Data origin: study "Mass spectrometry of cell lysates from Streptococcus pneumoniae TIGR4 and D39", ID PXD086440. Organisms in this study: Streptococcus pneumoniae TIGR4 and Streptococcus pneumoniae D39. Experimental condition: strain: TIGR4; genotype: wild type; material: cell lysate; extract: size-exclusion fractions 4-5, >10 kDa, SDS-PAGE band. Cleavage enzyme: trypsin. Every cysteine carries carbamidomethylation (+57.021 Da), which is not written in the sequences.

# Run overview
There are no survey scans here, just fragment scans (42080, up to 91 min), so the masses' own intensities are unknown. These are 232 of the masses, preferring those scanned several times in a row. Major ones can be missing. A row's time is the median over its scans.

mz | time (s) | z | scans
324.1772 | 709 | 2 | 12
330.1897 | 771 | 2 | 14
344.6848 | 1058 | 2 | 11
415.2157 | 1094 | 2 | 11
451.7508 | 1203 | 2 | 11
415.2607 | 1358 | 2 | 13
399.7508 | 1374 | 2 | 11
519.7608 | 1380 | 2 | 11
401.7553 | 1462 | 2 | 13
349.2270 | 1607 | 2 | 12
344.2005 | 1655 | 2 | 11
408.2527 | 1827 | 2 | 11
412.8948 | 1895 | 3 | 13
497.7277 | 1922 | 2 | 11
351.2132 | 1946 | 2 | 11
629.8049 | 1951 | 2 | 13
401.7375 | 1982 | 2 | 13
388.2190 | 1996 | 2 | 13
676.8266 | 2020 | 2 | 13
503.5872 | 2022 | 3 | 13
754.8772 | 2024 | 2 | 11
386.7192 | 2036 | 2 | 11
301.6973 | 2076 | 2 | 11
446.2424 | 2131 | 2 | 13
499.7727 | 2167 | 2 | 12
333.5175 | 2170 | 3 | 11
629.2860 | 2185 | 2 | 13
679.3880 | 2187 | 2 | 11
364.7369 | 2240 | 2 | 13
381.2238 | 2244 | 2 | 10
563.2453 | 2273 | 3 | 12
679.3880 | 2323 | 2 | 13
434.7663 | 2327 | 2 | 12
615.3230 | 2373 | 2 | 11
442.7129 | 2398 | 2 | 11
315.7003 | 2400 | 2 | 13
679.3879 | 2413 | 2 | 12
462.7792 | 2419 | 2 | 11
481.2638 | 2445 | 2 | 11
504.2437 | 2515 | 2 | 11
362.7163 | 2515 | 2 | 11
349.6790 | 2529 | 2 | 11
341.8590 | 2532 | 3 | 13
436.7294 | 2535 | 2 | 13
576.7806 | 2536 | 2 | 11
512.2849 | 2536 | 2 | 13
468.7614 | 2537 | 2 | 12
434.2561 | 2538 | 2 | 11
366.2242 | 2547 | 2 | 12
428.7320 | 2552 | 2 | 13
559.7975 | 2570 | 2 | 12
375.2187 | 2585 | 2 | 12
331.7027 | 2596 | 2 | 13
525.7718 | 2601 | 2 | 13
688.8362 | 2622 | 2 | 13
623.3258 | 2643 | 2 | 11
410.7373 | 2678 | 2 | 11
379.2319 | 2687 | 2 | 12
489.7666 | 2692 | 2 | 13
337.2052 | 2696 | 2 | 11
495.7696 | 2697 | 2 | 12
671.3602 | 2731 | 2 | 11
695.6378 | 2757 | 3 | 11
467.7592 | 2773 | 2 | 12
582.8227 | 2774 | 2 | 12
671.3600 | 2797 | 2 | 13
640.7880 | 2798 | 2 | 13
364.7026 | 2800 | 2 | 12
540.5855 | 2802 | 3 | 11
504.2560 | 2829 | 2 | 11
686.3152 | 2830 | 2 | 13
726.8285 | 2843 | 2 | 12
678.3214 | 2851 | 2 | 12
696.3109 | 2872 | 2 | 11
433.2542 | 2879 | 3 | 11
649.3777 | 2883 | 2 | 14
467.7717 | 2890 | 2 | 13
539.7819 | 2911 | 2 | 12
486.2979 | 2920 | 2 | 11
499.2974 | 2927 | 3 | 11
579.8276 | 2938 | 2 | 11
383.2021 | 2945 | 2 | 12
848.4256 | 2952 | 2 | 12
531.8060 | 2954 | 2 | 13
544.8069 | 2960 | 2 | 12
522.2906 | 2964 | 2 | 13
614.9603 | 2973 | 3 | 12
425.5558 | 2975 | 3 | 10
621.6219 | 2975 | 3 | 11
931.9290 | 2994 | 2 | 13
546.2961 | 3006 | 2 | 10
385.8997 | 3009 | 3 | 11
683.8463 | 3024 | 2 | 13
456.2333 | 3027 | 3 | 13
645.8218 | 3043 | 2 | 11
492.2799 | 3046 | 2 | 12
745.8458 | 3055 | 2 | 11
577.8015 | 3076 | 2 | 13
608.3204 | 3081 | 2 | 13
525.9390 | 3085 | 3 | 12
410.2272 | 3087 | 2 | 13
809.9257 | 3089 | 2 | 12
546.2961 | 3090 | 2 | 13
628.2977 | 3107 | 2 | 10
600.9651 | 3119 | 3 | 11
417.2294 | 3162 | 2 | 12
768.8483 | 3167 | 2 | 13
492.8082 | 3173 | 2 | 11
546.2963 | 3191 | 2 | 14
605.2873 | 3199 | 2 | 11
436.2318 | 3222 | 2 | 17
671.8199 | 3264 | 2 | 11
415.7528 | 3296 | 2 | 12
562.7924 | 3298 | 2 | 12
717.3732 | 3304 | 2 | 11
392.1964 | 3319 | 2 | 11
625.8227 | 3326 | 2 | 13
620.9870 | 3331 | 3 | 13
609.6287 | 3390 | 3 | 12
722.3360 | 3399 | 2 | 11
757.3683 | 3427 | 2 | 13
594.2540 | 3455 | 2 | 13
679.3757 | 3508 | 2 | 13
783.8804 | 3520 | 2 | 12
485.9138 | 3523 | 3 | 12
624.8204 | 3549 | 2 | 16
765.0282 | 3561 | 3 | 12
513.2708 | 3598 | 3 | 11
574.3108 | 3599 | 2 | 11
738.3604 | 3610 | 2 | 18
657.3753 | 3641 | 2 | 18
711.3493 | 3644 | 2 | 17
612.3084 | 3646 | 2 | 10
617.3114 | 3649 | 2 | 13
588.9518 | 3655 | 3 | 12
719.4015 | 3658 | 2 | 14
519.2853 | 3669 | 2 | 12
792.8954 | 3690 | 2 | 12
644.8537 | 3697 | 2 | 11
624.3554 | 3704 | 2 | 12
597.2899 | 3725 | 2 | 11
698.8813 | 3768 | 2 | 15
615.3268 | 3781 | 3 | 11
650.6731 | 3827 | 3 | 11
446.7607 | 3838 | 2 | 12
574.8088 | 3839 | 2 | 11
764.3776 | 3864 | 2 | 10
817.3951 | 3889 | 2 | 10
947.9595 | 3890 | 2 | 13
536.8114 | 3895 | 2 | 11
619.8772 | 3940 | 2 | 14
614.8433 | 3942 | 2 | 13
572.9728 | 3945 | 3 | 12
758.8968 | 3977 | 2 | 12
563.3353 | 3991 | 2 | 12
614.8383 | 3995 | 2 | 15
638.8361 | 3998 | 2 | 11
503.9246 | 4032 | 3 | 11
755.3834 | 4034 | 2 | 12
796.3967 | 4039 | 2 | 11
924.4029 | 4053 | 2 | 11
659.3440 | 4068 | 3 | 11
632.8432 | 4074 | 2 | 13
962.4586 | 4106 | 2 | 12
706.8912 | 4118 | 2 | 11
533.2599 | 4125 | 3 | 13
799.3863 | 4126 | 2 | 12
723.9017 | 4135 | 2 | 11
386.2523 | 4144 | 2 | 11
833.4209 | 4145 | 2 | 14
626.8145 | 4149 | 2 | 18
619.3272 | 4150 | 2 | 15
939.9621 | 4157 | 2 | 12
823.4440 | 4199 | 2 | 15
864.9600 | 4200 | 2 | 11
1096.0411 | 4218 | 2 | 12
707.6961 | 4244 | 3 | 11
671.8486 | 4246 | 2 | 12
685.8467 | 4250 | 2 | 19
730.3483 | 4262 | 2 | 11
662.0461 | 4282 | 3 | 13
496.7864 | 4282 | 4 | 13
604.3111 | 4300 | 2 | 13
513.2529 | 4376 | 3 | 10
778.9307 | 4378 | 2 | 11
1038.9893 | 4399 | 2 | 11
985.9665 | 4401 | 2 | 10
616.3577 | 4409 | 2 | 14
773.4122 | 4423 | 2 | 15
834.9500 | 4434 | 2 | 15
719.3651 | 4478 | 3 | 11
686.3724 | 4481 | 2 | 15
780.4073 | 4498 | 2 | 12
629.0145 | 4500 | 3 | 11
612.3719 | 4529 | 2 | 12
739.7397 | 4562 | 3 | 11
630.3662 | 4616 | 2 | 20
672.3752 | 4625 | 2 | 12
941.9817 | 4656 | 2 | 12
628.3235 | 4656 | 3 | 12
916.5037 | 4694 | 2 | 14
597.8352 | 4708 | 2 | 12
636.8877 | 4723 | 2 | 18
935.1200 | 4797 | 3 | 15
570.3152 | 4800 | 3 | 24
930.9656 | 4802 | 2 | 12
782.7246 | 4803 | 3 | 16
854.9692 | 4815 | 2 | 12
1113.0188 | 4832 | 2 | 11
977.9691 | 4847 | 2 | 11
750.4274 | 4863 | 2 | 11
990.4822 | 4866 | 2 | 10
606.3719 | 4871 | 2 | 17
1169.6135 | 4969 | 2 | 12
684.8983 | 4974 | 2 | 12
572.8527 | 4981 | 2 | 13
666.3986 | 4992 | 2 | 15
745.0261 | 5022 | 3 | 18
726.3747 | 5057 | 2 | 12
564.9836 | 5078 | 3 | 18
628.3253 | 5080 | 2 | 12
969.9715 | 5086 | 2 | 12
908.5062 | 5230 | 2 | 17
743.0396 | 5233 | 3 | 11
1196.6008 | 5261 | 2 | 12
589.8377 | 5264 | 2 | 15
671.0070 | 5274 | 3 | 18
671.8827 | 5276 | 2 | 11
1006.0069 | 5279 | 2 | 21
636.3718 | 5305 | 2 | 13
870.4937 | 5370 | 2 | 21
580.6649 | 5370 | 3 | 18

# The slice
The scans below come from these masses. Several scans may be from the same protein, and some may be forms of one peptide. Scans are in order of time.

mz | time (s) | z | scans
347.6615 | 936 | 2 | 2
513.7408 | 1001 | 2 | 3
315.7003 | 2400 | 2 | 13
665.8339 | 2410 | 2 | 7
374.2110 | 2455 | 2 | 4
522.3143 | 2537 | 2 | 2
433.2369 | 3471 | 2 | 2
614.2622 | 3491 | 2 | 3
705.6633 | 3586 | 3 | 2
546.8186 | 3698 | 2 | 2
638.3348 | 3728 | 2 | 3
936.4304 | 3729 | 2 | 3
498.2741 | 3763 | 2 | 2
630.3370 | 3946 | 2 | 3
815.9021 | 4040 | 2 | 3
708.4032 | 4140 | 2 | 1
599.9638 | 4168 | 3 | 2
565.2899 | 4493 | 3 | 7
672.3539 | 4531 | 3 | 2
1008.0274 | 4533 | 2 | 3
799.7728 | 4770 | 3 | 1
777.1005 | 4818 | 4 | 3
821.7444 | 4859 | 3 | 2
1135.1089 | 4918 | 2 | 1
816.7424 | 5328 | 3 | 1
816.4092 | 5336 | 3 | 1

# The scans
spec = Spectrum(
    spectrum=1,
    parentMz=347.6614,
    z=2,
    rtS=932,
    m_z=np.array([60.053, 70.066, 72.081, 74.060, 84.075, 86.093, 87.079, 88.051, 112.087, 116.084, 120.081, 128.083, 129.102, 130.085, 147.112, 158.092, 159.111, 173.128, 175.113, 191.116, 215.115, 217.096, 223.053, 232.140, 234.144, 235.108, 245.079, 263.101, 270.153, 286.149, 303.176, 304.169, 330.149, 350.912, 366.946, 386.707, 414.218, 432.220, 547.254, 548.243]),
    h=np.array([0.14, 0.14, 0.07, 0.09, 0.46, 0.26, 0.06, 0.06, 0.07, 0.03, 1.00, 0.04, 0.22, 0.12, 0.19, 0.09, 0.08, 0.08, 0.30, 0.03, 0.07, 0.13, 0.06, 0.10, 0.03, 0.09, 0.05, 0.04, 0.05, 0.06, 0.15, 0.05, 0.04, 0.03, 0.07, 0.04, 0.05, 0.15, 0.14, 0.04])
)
Candidate sequences: unassigned

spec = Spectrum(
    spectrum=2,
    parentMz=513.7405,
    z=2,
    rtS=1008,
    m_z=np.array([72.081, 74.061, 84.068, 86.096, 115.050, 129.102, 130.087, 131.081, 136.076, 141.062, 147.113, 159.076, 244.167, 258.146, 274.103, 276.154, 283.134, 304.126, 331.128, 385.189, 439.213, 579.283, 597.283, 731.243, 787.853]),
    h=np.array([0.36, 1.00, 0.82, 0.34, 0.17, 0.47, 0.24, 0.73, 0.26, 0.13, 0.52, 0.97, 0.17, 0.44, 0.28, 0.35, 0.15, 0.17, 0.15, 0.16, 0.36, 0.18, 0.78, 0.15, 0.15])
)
Candidate sequences: {"TGDGVGTYEK": "99%"}
Source protein: Sugar ABC transporter, sugar-binding protein (SPD_1495, A0A0H2ZL68)
Fragment annotation:
147.11: y1+
276.15: y2+
439.21: y3+
597.28: y5+
159.08: b2+
274.10: b3+
331.13: b4+
129.10: y1-H2O+
130.09: y1-NH3+
258.15: y2-H2O+
579.28: y5-H2O+
74.06: a1+
131.08: a2+
72.08: V immonium
136.08: Y immonium

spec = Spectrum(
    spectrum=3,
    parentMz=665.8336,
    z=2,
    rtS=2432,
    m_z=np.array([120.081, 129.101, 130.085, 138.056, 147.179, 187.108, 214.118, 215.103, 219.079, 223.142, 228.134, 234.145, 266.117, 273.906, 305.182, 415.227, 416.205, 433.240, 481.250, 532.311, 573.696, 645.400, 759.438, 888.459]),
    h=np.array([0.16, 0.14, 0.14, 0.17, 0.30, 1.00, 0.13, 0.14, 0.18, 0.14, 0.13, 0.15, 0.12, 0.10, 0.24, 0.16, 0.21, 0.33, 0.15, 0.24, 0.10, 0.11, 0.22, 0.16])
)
Candidate sequences: {"DVNNENIVQASK": "99%"}
Source protein: Sugar ABC transporter, sugar-binding protein (SPD_1495, A0A0H2ZL68)
Fragment annotation:
234.15: y2+
305.18: y3+
433.24: y4+
532.31: y5+
645.40: y6+
759.44: y7+
215.10: b2+
129.10: y1-H2O+
130.09: y1-NH3+
415.23: y4-H2O+
187.11: a2+
214.12: VN internal
228.13: NI internal

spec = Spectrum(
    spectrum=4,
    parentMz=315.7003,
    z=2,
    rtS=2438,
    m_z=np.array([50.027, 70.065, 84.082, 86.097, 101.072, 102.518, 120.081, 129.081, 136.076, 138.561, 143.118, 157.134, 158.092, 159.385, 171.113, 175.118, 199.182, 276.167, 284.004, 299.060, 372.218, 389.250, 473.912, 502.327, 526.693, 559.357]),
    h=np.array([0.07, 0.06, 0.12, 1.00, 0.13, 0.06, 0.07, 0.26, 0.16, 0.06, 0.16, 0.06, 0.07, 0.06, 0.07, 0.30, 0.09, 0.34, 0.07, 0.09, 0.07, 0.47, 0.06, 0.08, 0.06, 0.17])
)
Candidate sequences: no confident match

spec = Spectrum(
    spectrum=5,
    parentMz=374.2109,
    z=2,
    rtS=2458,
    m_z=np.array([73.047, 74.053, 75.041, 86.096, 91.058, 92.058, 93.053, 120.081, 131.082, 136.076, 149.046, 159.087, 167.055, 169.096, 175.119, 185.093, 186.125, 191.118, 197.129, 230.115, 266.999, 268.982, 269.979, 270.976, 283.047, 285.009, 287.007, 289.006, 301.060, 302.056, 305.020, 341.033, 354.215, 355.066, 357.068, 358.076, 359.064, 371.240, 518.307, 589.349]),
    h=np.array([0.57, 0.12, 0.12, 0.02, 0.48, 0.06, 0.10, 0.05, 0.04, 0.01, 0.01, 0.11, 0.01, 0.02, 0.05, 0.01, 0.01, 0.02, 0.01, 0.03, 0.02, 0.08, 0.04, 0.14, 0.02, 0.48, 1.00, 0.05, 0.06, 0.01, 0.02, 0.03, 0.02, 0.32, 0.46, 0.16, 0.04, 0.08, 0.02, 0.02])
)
Candidate sequences: {"TGAFPVR": "90%"}
Source protein: Sugar ABC transporter, sugar-binding protein (SPD_1495, A0A0H2ZL68)
Fragment annotation:
175.12: y1+
371.24: y3+
518.31: y4+
589.35: y5+
230.12: b3+
354.22: y3-NH3+
131.08: a2+
120.08: F immonium

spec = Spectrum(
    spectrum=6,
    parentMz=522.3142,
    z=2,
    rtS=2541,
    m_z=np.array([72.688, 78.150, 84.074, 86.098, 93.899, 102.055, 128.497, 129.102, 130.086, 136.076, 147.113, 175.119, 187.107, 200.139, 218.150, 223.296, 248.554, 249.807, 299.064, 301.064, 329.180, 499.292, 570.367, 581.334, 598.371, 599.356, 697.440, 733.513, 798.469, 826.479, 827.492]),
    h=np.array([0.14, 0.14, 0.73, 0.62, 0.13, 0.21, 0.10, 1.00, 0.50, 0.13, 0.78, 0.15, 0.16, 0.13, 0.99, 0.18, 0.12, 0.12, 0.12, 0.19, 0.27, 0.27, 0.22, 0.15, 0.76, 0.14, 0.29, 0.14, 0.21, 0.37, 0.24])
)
Candidate sequences: {"RGTIAVVEAK": "99%"}
Source protein: 3-hydroxyacyl-[acyl-carrier-protein] dehydratase FabZ (fabZ, Q04M51)
Fragment annotation:
147.11: y1+
218.15: y2+
499.29: b5+
598.37: b6+
697.44: b7+
826.48: b8+
129.10: y1-H2O+
130.09: y1-NH3+
200.14: y2-H2O+
329.18: y3-H2O+
581.33: b6-NH3+
86.10: L/I immonium
102.06: E immonium

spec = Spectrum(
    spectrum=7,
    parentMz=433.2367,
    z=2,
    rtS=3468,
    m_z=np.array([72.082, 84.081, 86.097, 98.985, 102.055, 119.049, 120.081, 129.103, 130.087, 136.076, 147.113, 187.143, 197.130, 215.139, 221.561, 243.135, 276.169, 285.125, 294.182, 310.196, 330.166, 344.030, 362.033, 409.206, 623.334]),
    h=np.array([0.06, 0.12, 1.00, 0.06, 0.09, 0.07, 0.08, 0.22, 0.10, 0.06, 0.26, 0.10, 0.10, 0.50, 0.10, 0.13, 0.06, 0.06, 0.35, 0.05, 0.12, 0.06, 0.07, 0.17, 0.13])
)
Candidate sequences: {"LETIDFK": "95%"}
Source protein: Sugar ABC transporter, sugar-binding protein (SPD_1495, A0A0H2ZL68)
Fragment annotation:
147.11: y1+
294.18: y2+
409.21: y3+
623.33: y5+
243.14: b2+
129.10: y1-H2O+
130.09: y1-NH3+
276.17: y2-H2O+
215.14: a2+
330.17: TID internal
84.08: K-NH3 immonium
86.10: L/I immonium
102.06: E immonium
120.08: F immonium

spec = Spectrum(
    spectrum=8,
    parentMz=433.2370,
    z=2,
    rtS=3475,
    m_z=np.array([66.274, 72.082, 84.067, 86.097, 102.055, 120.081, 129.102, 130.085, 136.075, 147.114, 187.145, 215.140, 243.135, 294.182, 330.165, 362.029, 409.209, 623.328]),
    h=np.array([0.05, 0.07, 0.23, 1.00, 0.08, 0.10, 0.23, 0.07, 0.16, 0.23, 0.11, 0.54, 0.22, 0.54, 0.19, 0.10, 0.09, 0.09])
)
The same precursor as scan 7 and at about the same time. The peaks in common include that scan's b2+, y1+, y2+, y3+ and y5+.
Candidate sequences: {"LETIDFK": "95%"}
Source protein: Sugar ABC transporter, sugar-binding protein (SPD_1495, A0A0H2ZL68)
Fragment annotation:
147.11: y1+
294.18: y2+
409.21: y3+
623.33: y5+
243.14: b2+
129.10: y1-H2O+
130.09: y1-NH3+
215.14: a2+
330.17: TID internal
86.10: L/I immonium
102.06: E immonium
120.08: F immonium

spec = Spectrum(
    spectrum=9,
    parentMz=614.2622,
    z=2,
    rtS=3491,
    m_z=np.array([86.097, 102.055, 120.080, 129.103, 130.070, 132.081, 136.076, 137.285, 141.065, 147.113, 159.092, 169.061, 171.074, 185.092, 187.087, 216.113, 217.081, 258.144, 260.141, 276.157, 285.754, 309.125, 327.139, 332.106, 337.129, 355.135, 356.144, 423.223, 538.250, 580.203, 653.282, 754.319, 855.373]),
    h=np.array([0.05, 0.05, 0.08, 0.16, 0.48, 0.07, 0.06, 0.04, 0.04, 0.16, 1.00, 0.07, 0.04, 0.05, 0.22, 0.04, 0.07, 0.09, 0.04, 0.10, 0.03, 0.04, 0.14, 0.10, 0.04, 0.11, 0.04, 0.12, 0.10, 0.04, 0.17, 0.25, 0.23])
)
Candidate sequences: {"EGWTTDDFEK": "99%"}
Source protein: Sugar ABC transporter, sugar-binding protein (SPD_1495, A0A0H2ZL68)
Fragment annotation:
147.11: y1+
276.16: y2+
423.22: y3+
538.25: y4+
653.28: y5+
327.14: y5++
754.32: y6+
855.37: y7+
129.10: y1-H2O+
258.14: y2-H2O+
169.06: b2-H2O+
355.14: b3-H2O+
102.06: a1+
217.08: TD internal
332.11: TDD internal
120.08: F immonium
159.09: W immonium

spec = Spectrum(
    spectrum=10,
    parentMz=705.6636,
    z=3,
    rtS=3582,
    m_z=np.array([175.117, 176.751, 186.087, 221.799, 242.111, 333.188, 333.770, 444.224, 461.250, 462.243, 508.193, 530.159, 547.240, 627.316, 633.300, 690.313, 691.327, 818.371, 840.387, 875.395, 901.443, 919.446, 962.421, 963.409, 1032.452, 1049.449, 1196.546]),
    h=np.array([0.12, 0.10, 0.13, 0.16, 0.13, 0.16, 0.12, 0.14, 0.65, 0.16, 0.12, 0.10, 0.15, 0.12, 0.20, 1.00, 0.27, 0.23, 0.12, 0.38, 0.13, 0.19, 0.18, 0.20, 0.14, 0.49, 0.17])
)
Candidate sequences: {"DKGYTPGSLFSSGQGGDQGTR": "99%"}
Source protein: Sugar ABC transporter, sugar-binding protein (SPD_1495, A0A0H2ZL68)
Fragment annotation:
175.12: y1+
333.19: y3+
461.25: y4+
633.30: y6+
690.31: y7+
818.37: y8+
875.40: y9+
962.42: y10+
1049.45: y11+
1196.55: y12+
919.45: b9+
444.22: y4-NH3+
547.24: b5-H2O+
901.44: b9-H2O+
186.09: GQ internal
242.11: PGS internal

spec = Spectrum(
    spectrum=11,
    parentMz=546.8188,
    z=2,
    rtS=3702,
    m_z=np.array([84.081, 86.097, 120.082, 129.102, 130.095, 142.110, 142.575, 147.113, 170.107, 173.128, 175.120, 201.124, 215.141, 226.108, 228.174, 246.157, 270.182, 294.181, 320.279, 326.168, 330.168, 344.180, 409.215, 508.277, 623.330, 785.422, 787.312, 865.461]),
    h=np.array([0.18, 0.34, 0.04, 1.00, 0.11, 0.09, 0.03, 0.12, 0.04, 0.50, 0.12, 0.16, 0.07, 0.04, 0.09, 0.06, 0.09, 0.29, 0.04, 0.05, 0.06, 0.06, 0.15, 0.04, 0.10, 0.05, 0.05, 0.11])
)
Against scan 8, this peptide measures about 227.16 Da heavier. The peaks in common include that scan's y1+, y2+, y3+ and y5+.
Candidate sequences: {"VKLETIDFK": "99%"}
Source protein: Sugar ABC transporter, sugar-binding protein (SPD_1495, A0A0H2ZL68)
Fragment annotation:
147.11: y1+
294.18: y2+
409.22: y3+
623.33: y5+
865.46: y7+
228.17: b2+
129.10: y1-H2O+
326.17: LET-H2O internal
330.17: TID internal
344.18: LET internal
84.08: K-NH3 immonium
86.10: L/I immonium
120.08: F immonium

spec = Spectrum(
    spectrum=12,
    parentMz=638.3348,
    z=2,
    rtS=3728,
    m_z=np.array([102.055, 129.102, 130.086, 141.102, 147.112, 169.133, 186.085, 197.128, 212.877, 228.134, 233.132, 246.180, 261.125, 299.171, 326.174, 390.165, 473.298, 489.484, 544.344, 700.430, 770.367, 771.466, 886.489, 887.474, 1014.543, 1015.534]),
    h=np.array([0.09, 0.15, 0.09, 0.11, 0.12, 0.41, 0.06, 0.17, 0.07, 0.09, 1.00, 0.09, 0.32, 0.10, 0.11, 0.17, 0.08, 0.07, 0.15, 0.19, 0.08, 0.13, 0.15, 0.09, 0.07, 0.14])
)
Candidate sequences: {"M[+15.9949]LEDAGVANLVK": "99%"}
Source protein: Sugar ABC transporter, sugar-binding protein (SPD_1495, A0A0H2ZL68)
Fragment annotation:
147.11: y1+
246.18: y2+
473.30: y4+
544.34: y5+
700.43: y7+
771.47: y8+
886.49: y9+
1015.53: y10+
261.13: b2+
390.17: b3+
129.10: y1-H2O+
130.09: y1-NH3+
197.13: b2-CH4SO+
233.13: a2+
186.09: AN internal
228.13: NL internal
299.17: ANL internal
102.06: E immonium

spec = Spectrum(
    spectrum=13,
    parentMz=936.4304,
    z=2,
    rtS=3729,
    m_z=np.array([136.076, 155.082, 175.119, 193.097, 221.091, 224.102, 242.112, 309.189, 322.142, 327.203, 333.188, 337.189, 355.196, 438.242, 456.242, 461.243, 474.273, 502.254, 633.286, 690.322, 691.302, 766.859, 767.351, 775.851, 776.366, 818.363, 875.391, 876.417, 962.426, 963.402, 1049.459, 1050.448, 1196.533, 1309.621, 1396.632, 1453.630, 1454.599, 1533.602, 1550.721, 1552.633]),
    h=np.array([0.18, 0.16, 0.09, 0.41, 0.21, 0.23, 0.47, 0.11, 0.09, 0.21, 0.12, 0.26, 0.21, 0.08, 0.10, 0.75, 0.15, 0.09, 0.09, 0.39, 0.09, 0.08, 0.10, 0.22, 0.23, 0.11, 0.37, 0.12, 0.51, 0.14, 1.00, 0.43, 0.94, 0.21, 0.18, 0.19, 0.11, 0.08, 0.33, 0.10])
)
Compared with scan 10, this peptide measures about 243.12 Da lighter. Shared peaks include that scan's y4+, y6+, y7+, y8+, y9+, y10+, y11+ and y12+.
Candidate sequences: {"GYTPGSLFSSGQGGDQGTR": "99%"}
Source protein: Sugar ABC transporter, sugar-binding protein (SPD_1495, A0A0H2ZL68)
Fragment annotation:
175.12: y1+
333.19: y3+
461.24: y4+
633.29: y6+
690.32: y7+
818.36: y8+
875.39: y9+
962.43: y10+
1049.46: y11+
1196.53: y12+
1309.62: y13+
1396.63: y14+
1550.72: y16+
775.85: y16++
221.09: b2+
322.14: b3+
766.86: y16-H2O++
767.35: y16-NH3++
193.10: a2+
155.08: PG internal
224.10: PGS-H2O internal
242.11: PGS internal
355.20: PGSL internal
136.08: Y immonium

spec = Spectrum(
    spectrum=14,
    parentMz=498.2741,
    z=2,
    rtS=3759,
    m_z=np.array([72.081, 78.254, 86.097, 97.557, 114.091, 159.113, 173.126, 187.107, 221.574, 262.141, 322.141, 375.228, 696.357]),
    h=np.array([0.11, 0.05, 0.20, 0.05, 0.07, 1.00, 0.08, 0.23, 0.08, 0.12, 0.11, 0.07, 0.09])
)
Candidate sequences: {"SVLSYALDK": "99%"}
Source protein: tRNA (guanine-N(7)-)-methyltransferase (trmB, Q04LW5)
Fragment annotation:
262.14: y2+
375.23: y3+
696.36: y6+
187.11: b2+
159.11: a2+
322.14: SYA internal
72.08: V immonium
86.10: L/I immonium

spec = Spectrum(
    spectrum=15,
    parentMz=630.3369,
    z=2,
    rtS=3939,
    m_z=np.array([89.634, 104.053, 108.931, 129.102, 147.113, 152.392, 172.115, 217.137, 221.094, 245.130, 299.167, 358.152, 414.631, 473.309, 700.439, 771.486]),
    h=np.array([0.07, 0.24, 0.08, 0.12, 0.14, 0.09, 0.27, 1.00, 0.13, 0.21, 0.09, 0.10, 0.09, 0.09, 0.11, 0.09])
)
Against scan 12, this peptide measures about 16.00 Da lighter. Shared peaks include that scan's y1+, y4+ and y7+. Shifted by that mass: that scan's b2+ to 245.13.
Candidate sequences: {"MLEDAGVANLVK": "90%"}
Source protein: Sugar ABC transporter, sugar-binding protein (SPD_1495, A0A0H2ZL68)
Fragment annotation:
147.11: y1+
473.31: y4+
700.44: y7+
771.49: y8+
245.13: b2+
129.10: y1-H2O+
217.14: a2+
104.05: M immonium

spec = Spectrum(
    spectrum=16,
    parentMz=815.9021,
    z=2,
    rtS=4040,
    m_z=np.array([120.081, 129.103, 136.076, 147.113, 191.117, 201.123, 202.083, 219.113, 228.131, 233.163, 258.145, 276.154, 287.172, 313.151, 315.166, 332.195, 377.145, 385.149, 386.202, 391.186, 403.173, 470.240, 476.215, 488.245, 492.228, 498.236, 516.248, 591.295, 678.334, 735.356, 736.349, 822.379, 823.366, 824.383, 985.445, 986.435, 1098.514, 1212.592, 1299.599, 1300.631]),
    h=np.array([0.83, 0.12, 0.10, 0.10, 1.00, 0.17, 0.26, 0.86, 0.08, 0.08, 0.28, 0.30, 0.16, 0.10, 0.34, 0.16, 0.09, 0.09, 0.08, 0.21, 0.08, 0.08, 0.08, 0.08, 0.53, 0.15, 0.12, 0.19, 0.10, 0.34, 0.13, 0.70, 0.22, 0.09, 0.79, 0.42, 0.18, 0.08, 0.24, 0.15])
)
Candidate sequences: {"AFISNLYSGSVTDEK": "99%"}
Source protein: Sugar ABC transporter, sugar-binding protein (SPD_1495, A0A0H2ZL68)
Fragment annotation:
147.11: y1+
276.15: y2+
391.19: y3+
492.23: y4+
591.30: y5+
678.33: y6+
735.36: y7+
822.38: y8+
985.45: y9+
1098.51: y10+
1212.59: y11+
1299.60: y12+
219.11: b2+
332.20: b3+
129.10: y1-H2O+
258.15: y2-H2O+
516.25: b5-NH3+
191.12: a2+
201.12: IS internal
202.08: SN internal
315.17: ISN internal
120.08: F immonium
136.08: Y immonium

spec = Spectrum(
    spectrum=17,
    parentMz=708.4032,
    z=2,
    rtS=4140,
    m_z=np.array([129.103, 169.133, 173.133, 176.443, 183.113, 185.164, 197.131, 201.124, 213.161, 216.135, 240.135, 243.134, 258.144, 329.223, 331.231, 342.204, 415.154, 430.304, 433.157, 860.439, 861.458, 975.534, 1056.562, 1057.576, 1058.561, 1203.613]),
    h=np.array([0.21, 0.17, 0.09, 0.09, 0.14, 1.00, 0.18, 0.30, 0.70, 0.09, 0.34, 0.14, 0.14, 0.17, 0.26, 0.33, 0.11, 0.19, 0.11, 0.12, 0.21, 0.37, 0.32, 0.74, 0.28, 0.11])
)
Candidate sequences: {"VLEVSEDTIVAIK": "90%"}
Source protein: 3-hydroxyacyl-[acyl-carrier-protein] dehydratase FabZ (fabZ, Q04M51)
Fragment annotation:
331.23: y3+
430.30: y4+
975.53: y9+
213.16: b2+
342.20: b3+
129.10: y1-H2O+
1057.58: y10-NH3+
185.16: a2+
243.13: LE internal
433.16: SEDT internal

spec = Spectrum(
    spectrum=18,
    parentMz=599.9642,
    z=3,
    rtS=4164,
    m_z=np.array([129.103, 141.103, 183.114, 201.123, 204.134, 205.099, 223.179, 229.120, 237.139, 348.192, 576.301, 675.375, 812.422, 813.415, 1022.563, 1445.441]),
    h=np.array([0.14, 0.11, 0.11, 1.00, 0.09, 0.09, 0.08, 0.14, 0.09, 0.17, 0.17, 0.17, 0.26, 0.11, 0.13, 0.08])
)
Candidate sequences: {"DLFGNDNPIHVEVGSGK": "90%"}
Source protein: tRNA (guanine-N(7)-)-methyltransferase (trmB, Q04LW5)
Fragment annotation:
204.13: y2+
348.19: y4+
576.30: y6+
675.38: y7+
812.42: y8+
1022.56: y10+
229.12: b2+
129.10: y1-H2O+
201.12: a2+
205.10: FG internal

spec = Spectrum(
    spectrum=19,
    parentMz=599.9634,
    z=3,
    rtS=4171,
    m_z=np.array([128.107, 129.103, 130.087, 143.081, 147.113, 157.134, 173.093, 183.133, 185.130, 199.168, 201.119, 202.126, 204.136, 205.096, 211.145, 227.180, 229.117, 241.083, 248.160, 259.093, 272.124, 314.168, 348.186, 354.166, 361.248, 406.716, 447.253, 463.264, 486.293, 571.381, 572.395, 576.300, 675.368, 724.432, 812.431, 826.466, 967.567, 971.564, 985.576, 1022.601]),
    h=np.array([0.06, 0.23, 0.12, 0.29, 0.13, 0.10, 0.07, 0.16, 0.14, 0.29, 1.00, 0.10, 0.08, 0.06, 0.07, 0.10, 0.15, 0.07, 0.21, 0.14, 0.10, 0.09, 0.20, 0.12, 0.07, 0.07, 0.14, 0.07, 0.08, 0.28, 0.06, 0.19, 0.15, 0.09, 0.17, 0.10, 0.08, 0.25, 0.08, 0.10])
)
The same precursor as scan 18 and at about the same time. The peaks in common include that scan's b2+, y2+, y4+, y6+, y7+ and y8+.
Candidate sequences: {"DLFGNDNPIHVEVGSGK": "99%"}
Source protein: tRNA (guanine-N(7)-)-methyltransferase (trmB, Q04LW5)
Fragment annotation:
147.11: y1+
204.14: y2+
348.19: y4+
447.25: y5+
576.30: y6+
675.37: y7+
812.43: y8+
406.72: y8++
463.26: y9++
229.12: b2+
129.10: y1-H2O+
130.09: y1-NH3+

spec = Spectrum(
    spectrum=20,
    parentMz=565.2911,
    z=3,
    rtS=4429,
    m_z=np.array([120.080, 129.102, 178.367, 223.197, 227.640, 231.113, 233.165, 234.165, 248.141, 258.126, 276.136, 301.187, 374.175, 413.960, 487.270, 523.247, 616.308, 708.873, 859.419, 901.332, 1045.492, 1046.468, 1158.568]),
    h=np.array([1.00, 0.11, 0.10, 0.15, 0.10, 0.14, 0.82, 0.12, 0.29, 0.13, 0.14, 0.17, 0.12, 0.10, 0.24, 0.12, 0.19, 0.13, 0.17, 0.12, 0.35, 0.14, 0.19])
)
Candidate sequences: {"FIQFIADDKEWGPK": "90%"}
Source protein: Sugar ABC transporter, sugar-binding protein (SPD_1495, A0A0H2ZL68)
Fragment annotation:
301.19: y3+
487.27: y4+
616.31: y5+
859.42: y7+
1045.49: y9+
523.25: y9++
1158.57: y10+
129.10: y1-H2O+
233.17: a2+
120.08: F immonium

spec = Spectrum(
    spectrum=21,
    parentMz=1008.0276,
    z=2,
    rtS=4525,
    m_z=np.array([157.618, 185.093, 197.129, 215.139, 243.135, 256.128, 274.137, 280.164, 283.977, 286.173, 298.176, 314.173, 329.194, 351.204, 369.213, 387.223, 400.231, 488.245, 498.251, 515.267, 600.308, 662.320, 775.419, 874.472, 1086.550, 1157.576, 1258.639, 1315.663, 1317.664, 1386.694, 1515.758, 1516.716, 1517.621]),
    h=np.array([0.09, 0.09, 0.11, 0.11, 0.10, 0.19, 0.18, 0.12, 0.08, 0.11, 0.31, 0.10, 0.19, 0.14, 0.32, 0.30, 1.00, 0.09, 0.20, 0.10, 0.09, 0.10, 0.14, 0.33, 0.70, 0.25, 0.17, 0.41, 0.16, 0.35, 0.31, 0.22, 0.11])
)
Candidate sequences: {"ITTAIEAGTAPDVLFDAPGR": "99%"}
Source protein: Sugar ABC transporter, sugar-binding protein (SPD_1495, A0A0H2ZL68)
Fragment annotation:
329.19: y3+
400.23: y4+
515.27: y5+
662.32: y6+
775.42: y7+
874.47: y8+
1086.55: y10+
1157.58: y11+
1258.64: y12+
1315.66: y13+
1386.69: y14+
1515.76: y15+
215.14: b2+
387.22: b4+
197.13: b2-H2O+
298.18: b3-H2O+
369.21: b4-H2O+
243.14: IE internal
256.13: TTA-H2O internal
274.14: TTA internal
286.17: TAI internal

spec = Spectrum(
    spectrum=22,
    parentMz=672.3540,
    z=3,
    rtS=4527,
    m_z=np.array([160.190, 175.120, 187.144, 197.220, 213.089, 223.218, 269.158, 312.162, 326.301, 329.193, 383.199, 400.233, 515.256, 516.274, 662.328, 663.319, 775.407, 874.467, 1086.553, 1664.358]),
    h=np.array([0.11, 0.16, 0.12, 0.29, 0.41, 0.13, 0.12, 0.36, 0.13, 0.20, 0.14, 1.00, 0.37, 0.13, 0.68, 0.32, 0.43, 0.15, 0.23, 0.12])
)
The same neutral mass as scan 21, in a different charge state and at about the same time. The peaks in common include that scan's y3+, y4+, y5+, y6+, y7+, y8+ and y10+.
Candidate sequences: {"ITTAIEAGTAPDVLFDAPGR": "90%"}
Source protein: Sugar ABC transporter, sugar-binding protein (SPD_1495, A0A0H2ZL68)
Fragment annotation:
175.12: y1+
329.19: y3+
400.23: y4+
515.26: y5+
662.33: y6+
775.41: y7+
874.47: y8+
1086.55: y10+
312.16: y3-NH3+
383.20: y4-NH3+
187.14: a2+
213.09: PD internal

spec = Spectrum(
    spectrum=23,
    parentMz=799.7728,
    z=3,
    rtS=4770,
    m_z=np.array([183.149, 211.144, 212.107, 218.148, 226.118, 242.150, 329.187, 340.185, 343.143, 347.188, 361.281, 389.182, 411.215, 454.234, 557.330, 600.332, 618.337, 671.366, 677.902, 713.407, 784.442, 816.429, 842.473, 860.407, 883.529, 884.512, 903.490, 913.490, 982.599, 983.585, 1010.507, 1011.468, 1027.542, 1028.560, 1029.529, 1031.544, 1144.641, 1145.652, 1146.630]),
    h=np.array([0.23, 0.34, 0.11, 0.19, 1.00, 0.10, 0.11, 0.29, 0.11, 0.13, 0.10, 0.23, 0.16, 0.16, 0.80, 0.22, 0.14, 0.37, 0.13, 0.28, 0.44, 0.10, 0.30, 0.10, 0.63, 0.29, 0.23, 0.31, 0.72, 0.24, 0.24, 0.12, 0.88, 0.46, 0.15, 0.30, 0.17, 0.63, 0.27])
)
Candidate sequences: {"KGATELLEANPQYVVLNPLEAK": "99%"}
Source protein: tRNA (guanine-N(7)-)-methyltransferase (trmB, Q04LW5)
Fragment annotation:
218.15: y2+
347.19: y3+
557.33: y5+
671.37: y6+
784.44: y7+
883.53: y8+
982.60: y9+
1145.65: y10+
600.33: b6+
713.41: b7+
842.47: b8+
913.49: b9+
1027.54: b10+
329.19: y3-H2O+
1010.51: b10-NH3+
183.15: PL-CO internal
211.14: PL internal
226.12: PQ internal
340.19: PLE internal
389.18: PQY internal

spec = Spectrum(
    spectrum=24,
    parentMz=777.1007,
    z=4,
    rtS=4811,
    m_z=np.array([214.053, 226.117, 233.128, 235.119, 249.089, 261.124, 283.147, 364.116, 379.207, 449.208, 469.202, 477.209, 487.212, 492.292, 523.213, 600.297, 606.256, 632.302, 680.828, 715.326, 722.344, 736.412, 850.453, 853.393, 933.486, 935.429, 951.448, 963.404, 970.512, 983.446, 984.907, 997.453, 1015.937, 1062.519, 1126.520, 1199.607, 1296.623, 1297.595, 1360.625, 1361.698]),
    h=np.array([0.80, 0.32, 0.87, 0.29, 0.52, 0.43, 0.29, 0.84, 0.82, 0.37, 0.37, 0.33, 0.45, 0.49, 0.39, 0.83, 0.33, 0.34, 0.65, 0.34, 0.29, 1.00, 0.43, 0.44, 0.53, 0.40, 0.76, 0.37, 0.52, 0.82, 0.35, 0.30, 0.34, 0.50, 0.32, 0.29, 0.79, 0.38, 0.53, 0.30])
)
Candidate sequences: none found

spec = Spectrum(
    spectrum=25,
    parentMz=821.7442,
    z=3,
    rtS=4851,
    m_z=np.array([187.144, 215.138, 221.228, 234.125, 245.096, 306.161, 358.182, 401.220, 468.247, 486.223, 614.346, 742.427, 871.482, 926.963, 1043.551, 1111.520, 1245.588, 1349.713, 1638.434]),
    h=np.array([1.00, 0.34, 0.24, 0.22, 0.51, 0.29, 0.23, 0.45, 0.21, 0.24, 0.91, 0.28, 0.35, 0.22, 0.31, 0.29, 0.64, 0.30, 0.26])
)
Candidate sequences: {"TLWFPM[+15.9949]LQSVSNGDEKPADALK": "60%"}
Source protein: Sugar ABC transporter, sugar-binding protein (SPD_1495, A0A0H2ZL68), if the peptide is right
Fragment annotation:
614.35: y6+
871.48: y8+
215.14: b2+
401.22: b3+
187.14: a2+
245.10: PM[+15.9949] internal

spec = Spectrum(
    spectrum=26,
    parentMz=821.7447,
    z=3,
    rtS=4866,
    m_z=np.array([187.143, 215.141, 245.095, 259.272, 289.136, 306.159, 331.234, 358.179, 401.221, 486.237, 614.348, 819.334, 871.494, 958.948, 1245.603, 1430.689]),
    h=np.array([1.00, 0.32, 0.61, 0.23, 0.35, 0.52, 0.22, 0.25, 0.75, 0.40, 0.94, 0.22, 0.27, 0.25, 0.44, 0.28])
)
Candidate sequences: {"TLWFPM[+15.9949]LQSVSNGDEKPADALK": "90%"}
Source protein: Sugar ABC transporter, sugar-binding protein (SPD_1495, A0A0H2ZL68)
Fragment annotation:
331.23: y3+
614.35: y6+
871.49: y8+
1430.69: y14+
215.14: b2+
401.22: b3+
187.14: a2+
245.10: PM[+15.9949] internal
358.18: PM[+15.9949]L internal
486.24: PM[+15.9949]LQ internal

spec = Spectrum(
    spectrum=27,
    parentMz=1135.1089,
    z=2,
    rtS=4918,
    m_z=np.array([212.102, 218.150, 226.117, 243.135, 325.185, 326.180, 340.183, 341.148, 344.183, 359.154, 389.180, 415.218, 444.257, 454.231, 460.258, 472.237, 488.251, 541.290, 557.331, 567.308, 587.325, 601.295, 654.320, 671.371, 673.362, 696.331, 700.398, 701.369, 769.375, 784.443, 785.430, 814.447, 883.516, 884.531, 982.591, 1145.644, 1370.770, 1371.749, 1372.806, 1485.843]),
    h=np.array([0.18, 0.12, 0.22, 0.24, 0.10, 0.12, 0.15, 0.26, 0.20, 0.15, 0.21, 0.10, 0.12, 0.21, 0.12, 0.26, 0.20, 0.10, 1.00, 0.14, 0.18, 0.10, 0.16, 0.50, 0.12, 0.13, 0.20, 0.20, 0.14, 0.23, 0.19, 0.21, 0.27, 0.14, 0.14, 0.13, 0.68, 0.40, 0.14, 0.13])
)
Relative to scan 23, this peptide measures about 128.09 Da lighter. Shared peaks include scan 23's y2+, y5+, y6+, y7+, y8+, y9+ and y10+. Moved by the same mass: that scan's b6+ to 472.24 (b5+ here).
Candidate sequences: {"GATELLEANPQYVVLNPLEAK": "99%"}
Source protein: tRNA (guanine-N(7)-)-methyltransferase (trmB, Q04LW5)
Fragment annotation:
218.15: y2+
557.33: y5+
671.37: y6+
784.44: y7+
883.52: y8+
982.59: y9+
1145.64: y10+
1370.77: y12+
359.15: b4+
472.24: b5+
212.10: b3-H2O+
341.15: b4-H2O+
454.23: b5-H2O+
567.31: b6-H2O+
226.12: PQ internal
243.14: EL internal
325.19: LNP internal
340.18: PLE internal
389.18: PQY internal
415.22: ATEL internal
488.25: PQYV internal
700.40: PQYVVL internal

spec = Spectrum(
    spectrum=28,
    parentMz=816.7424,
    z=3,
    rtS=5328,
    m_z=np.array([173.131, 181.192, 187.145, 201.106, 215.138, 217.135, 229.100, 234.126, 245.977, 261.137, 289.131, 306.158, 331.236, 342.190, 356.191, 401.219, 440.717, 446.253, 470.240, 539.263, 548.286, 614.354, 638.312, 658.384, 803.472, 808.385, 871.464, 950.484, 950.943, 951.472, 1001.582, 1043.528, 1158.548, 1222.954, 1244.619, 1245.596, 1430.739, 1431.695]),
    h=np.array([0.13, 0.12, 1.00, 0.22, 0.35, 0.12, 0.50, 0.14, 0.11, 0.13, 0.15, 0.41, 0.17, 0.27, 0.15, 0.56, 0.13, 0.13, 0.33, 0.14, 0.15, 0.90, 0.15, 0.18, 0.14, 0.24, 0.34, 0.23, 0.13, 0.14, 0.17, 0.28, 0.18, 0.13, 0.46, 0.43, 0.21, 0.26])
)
Relative to scan 26, the neutral mass is about 15.01 Da lighter. Recurring here: that scan's b2+, b3+, y3+ and y6+.
Candidate sequences: {"TLWFPMLQSVSN[+0.9840]GDEKPADALK": "90%"}
Source protein: Sugar ABC transporter, sugar-binding protein (SPD_1495, A0A0H2ZL68)
Fragment annotation:
331.24: y3+
446.25: y4+
614.35: y6+
1043.53: y10+
1158.55: y11+
1245.60: y12+
1431.70: y14+
215.14: b2+
401.22: b3+
548.29: b4+
871.46: b7-H2O+
187.15: a2+
201.11: PM-CO internal
229.10: PM internal
470.24: PMLQ internal

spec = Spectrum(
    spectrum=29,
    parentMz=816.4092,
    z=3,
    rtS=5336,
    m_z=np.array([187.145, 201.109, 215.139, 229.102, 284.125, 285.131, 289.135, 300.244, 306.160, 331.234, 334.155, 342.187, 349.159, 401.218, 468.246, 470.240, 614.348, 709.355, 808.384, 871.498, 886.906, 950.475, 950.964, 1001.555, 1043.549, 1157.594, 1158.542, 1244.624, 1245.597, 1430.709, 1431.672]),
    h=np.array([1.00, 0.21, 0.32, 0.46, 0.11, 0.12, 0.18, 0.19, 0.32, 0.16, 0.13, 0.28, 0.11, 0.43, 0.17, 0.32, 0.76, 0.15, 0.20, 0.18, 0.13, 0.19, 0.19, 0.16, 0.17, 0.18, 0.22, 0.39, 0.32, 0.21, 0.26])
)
Against scan 28, the neutral mass is about 1.00 Da lighter. The peaks in common include that scan's b2+, b3+, y3+, y6+ and y10+. Moved by the same mass: that scan's y12+ to 1244.62, y14+ to 1430.71.
Candidate sequences: {"TLWFPMLQSVSNGDEKPADALK": "90%"}
Source protein: Sugar ABC transporter, sugar-binding protein (SPD_1495, A0A0H2ZL68)
Fragment annotation:
331.23: y3+
614.35: y6+
871.50: y8+
1043.55: y10+
1157.59: y11+
1244.62: y12+
1430.71: y14+
950.48: y18++
215.14: b2+
401.22: b3+
187.15: a2+
229.10: PM internal
284.13: PAD internal
306.16: WF-CO internal
334.16: WF internal
342.19: PML internal
468.25: PADAL internal
470.24: PMLQ internal

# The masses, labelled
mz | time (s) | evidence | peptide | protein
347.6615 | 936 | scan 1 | no label | -
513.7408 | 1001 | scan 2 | TGDGVGTYEK | Sugar ABC transporter, sugar-binding protein (A0A0H2ZL68)
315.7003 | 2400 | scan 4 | no label | -
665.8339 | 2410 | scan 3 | DVNNENIVQASK | Sugar ABC transporter, sugar-binding protein (A0A0H2ZL68)
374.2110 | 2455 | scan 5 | TGAFPVR | Sugar ABC transporter, sugar-binding protein (A0A0H2ZL68)
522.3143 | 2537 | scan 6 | RGTIAVVEAK | fabZ
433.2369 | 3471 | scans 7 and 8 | LETIDFK | Sugar ABC transporter, sugar-binding protein (A0A0H2ZL68)
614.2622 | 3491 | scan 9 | EGWTTDDFEK | Sugar ABC transporter, sugar-binding protein (A0A0H2ZL68)
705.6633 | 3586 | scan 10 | DKGYTPGSLFSSGQGGDQGTR | Sugar ABC transporter, sugar-binding protein (A0A0H2ZL68)
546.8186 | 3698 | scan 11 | VKLETIDFK | Sugar ABC transporter, sugar-binding protein (A0A0H2ZL68)
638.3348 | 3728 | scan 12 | M[+15.9949]LEDAGVANLVK | Sugar ABC transporter, sugar-binding protein (A0A0H2ZL68)
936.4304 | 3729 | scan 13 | GYTPGSLFSSGQGGDQGTR | Sugar ABC transporter, sugar-binding protein (A0A0H2ZL68)
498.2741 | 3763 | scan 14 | SVLSYALDK | trmB
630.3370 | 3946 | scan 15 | MLEDAGVANLVK | Sugar ABC transporter, sugar-binding protein (A0A0H2ZL68)
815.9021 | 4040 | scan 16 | AFISNLYSGSVTDEK | Sugar ABC transporter, sugar-binding protein (A0A0H2ZL68)
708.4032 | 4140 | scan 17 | VLEVSEDTIVAIK | fabZ
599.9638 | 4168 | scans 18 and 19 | DLFGNDNPIHVEVGSGK | trmB
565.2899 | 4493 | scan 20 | FIQFIADDKEWGPK | Sugar ABC transporter, sugar-binding protein (A0A0H2ZL68)
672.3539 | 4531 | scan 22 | ITTAIEAGTAPDVLFDAPGR | Sugar ABC transporter, sugar-binding protein (A0A0H2ZL68)
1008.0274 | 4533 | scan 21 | ITTAIEAGTAPDVLFDAPGR | Sugar ABC transporter, sugar-binding protein (A0A0H2ZL68)
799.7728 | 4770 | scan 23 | KGATELLEANPQYVVLNPLEAK | trmB
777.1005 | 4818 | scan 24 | no label | -
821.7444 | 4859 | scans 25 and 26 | TLWFPM[+15.9949]LQSVSNGDEKPADALK | Sugar ABC transporter, sugar-binding protein (A0A0H2ZL68)
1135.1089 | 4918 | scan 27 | GATELLEANPQYVVLNPLEAK | trmB
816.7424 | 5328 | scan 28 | TLWFPMLQSVSN[+0.9840]GDEKPADALK | Sugar ABC transporter, sugar-binding protein (A0A0H2ZL68)
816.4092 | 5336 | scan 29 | TLWFPMLQSVSNGDEKPADALK | Sugar ABC transporter, sugar-binding protein (A0A0H2ZL68)

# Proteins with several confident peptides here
- Scans 2, 3, 5, 7, 8, 9, 10, 11, 12, 13, 15, 16, 20, 21, 22, 26, 28 and 29: 13 peptides of Sugar ABC transporter, sugar-binding protein (SPD_1495, A0A0H2ZL68). These scans cover residues 56-65, 80-88, 94-113, 137-148, 171-192, 199-234, 344-357, 362-368 and 405-426 of its 442 residues. Scan 25 may belong here too.
- Scans 6 and 17: 2 peptides of 3-hydroxyacyl-[acyl-carrier-protein] dehydratase FabZ (fabZ, Q04M51). These scans cover residues 23-35 and 112-121 of its 140 residues.
- Scans 14, 18, 19, 23 and 27: 4 peptides of tRNA (guanine-N(7)-)-methyltransferase (trmB, Q04LW5). These scans cover residues 7-28, 33-49 and 73-81 of its 211 residues.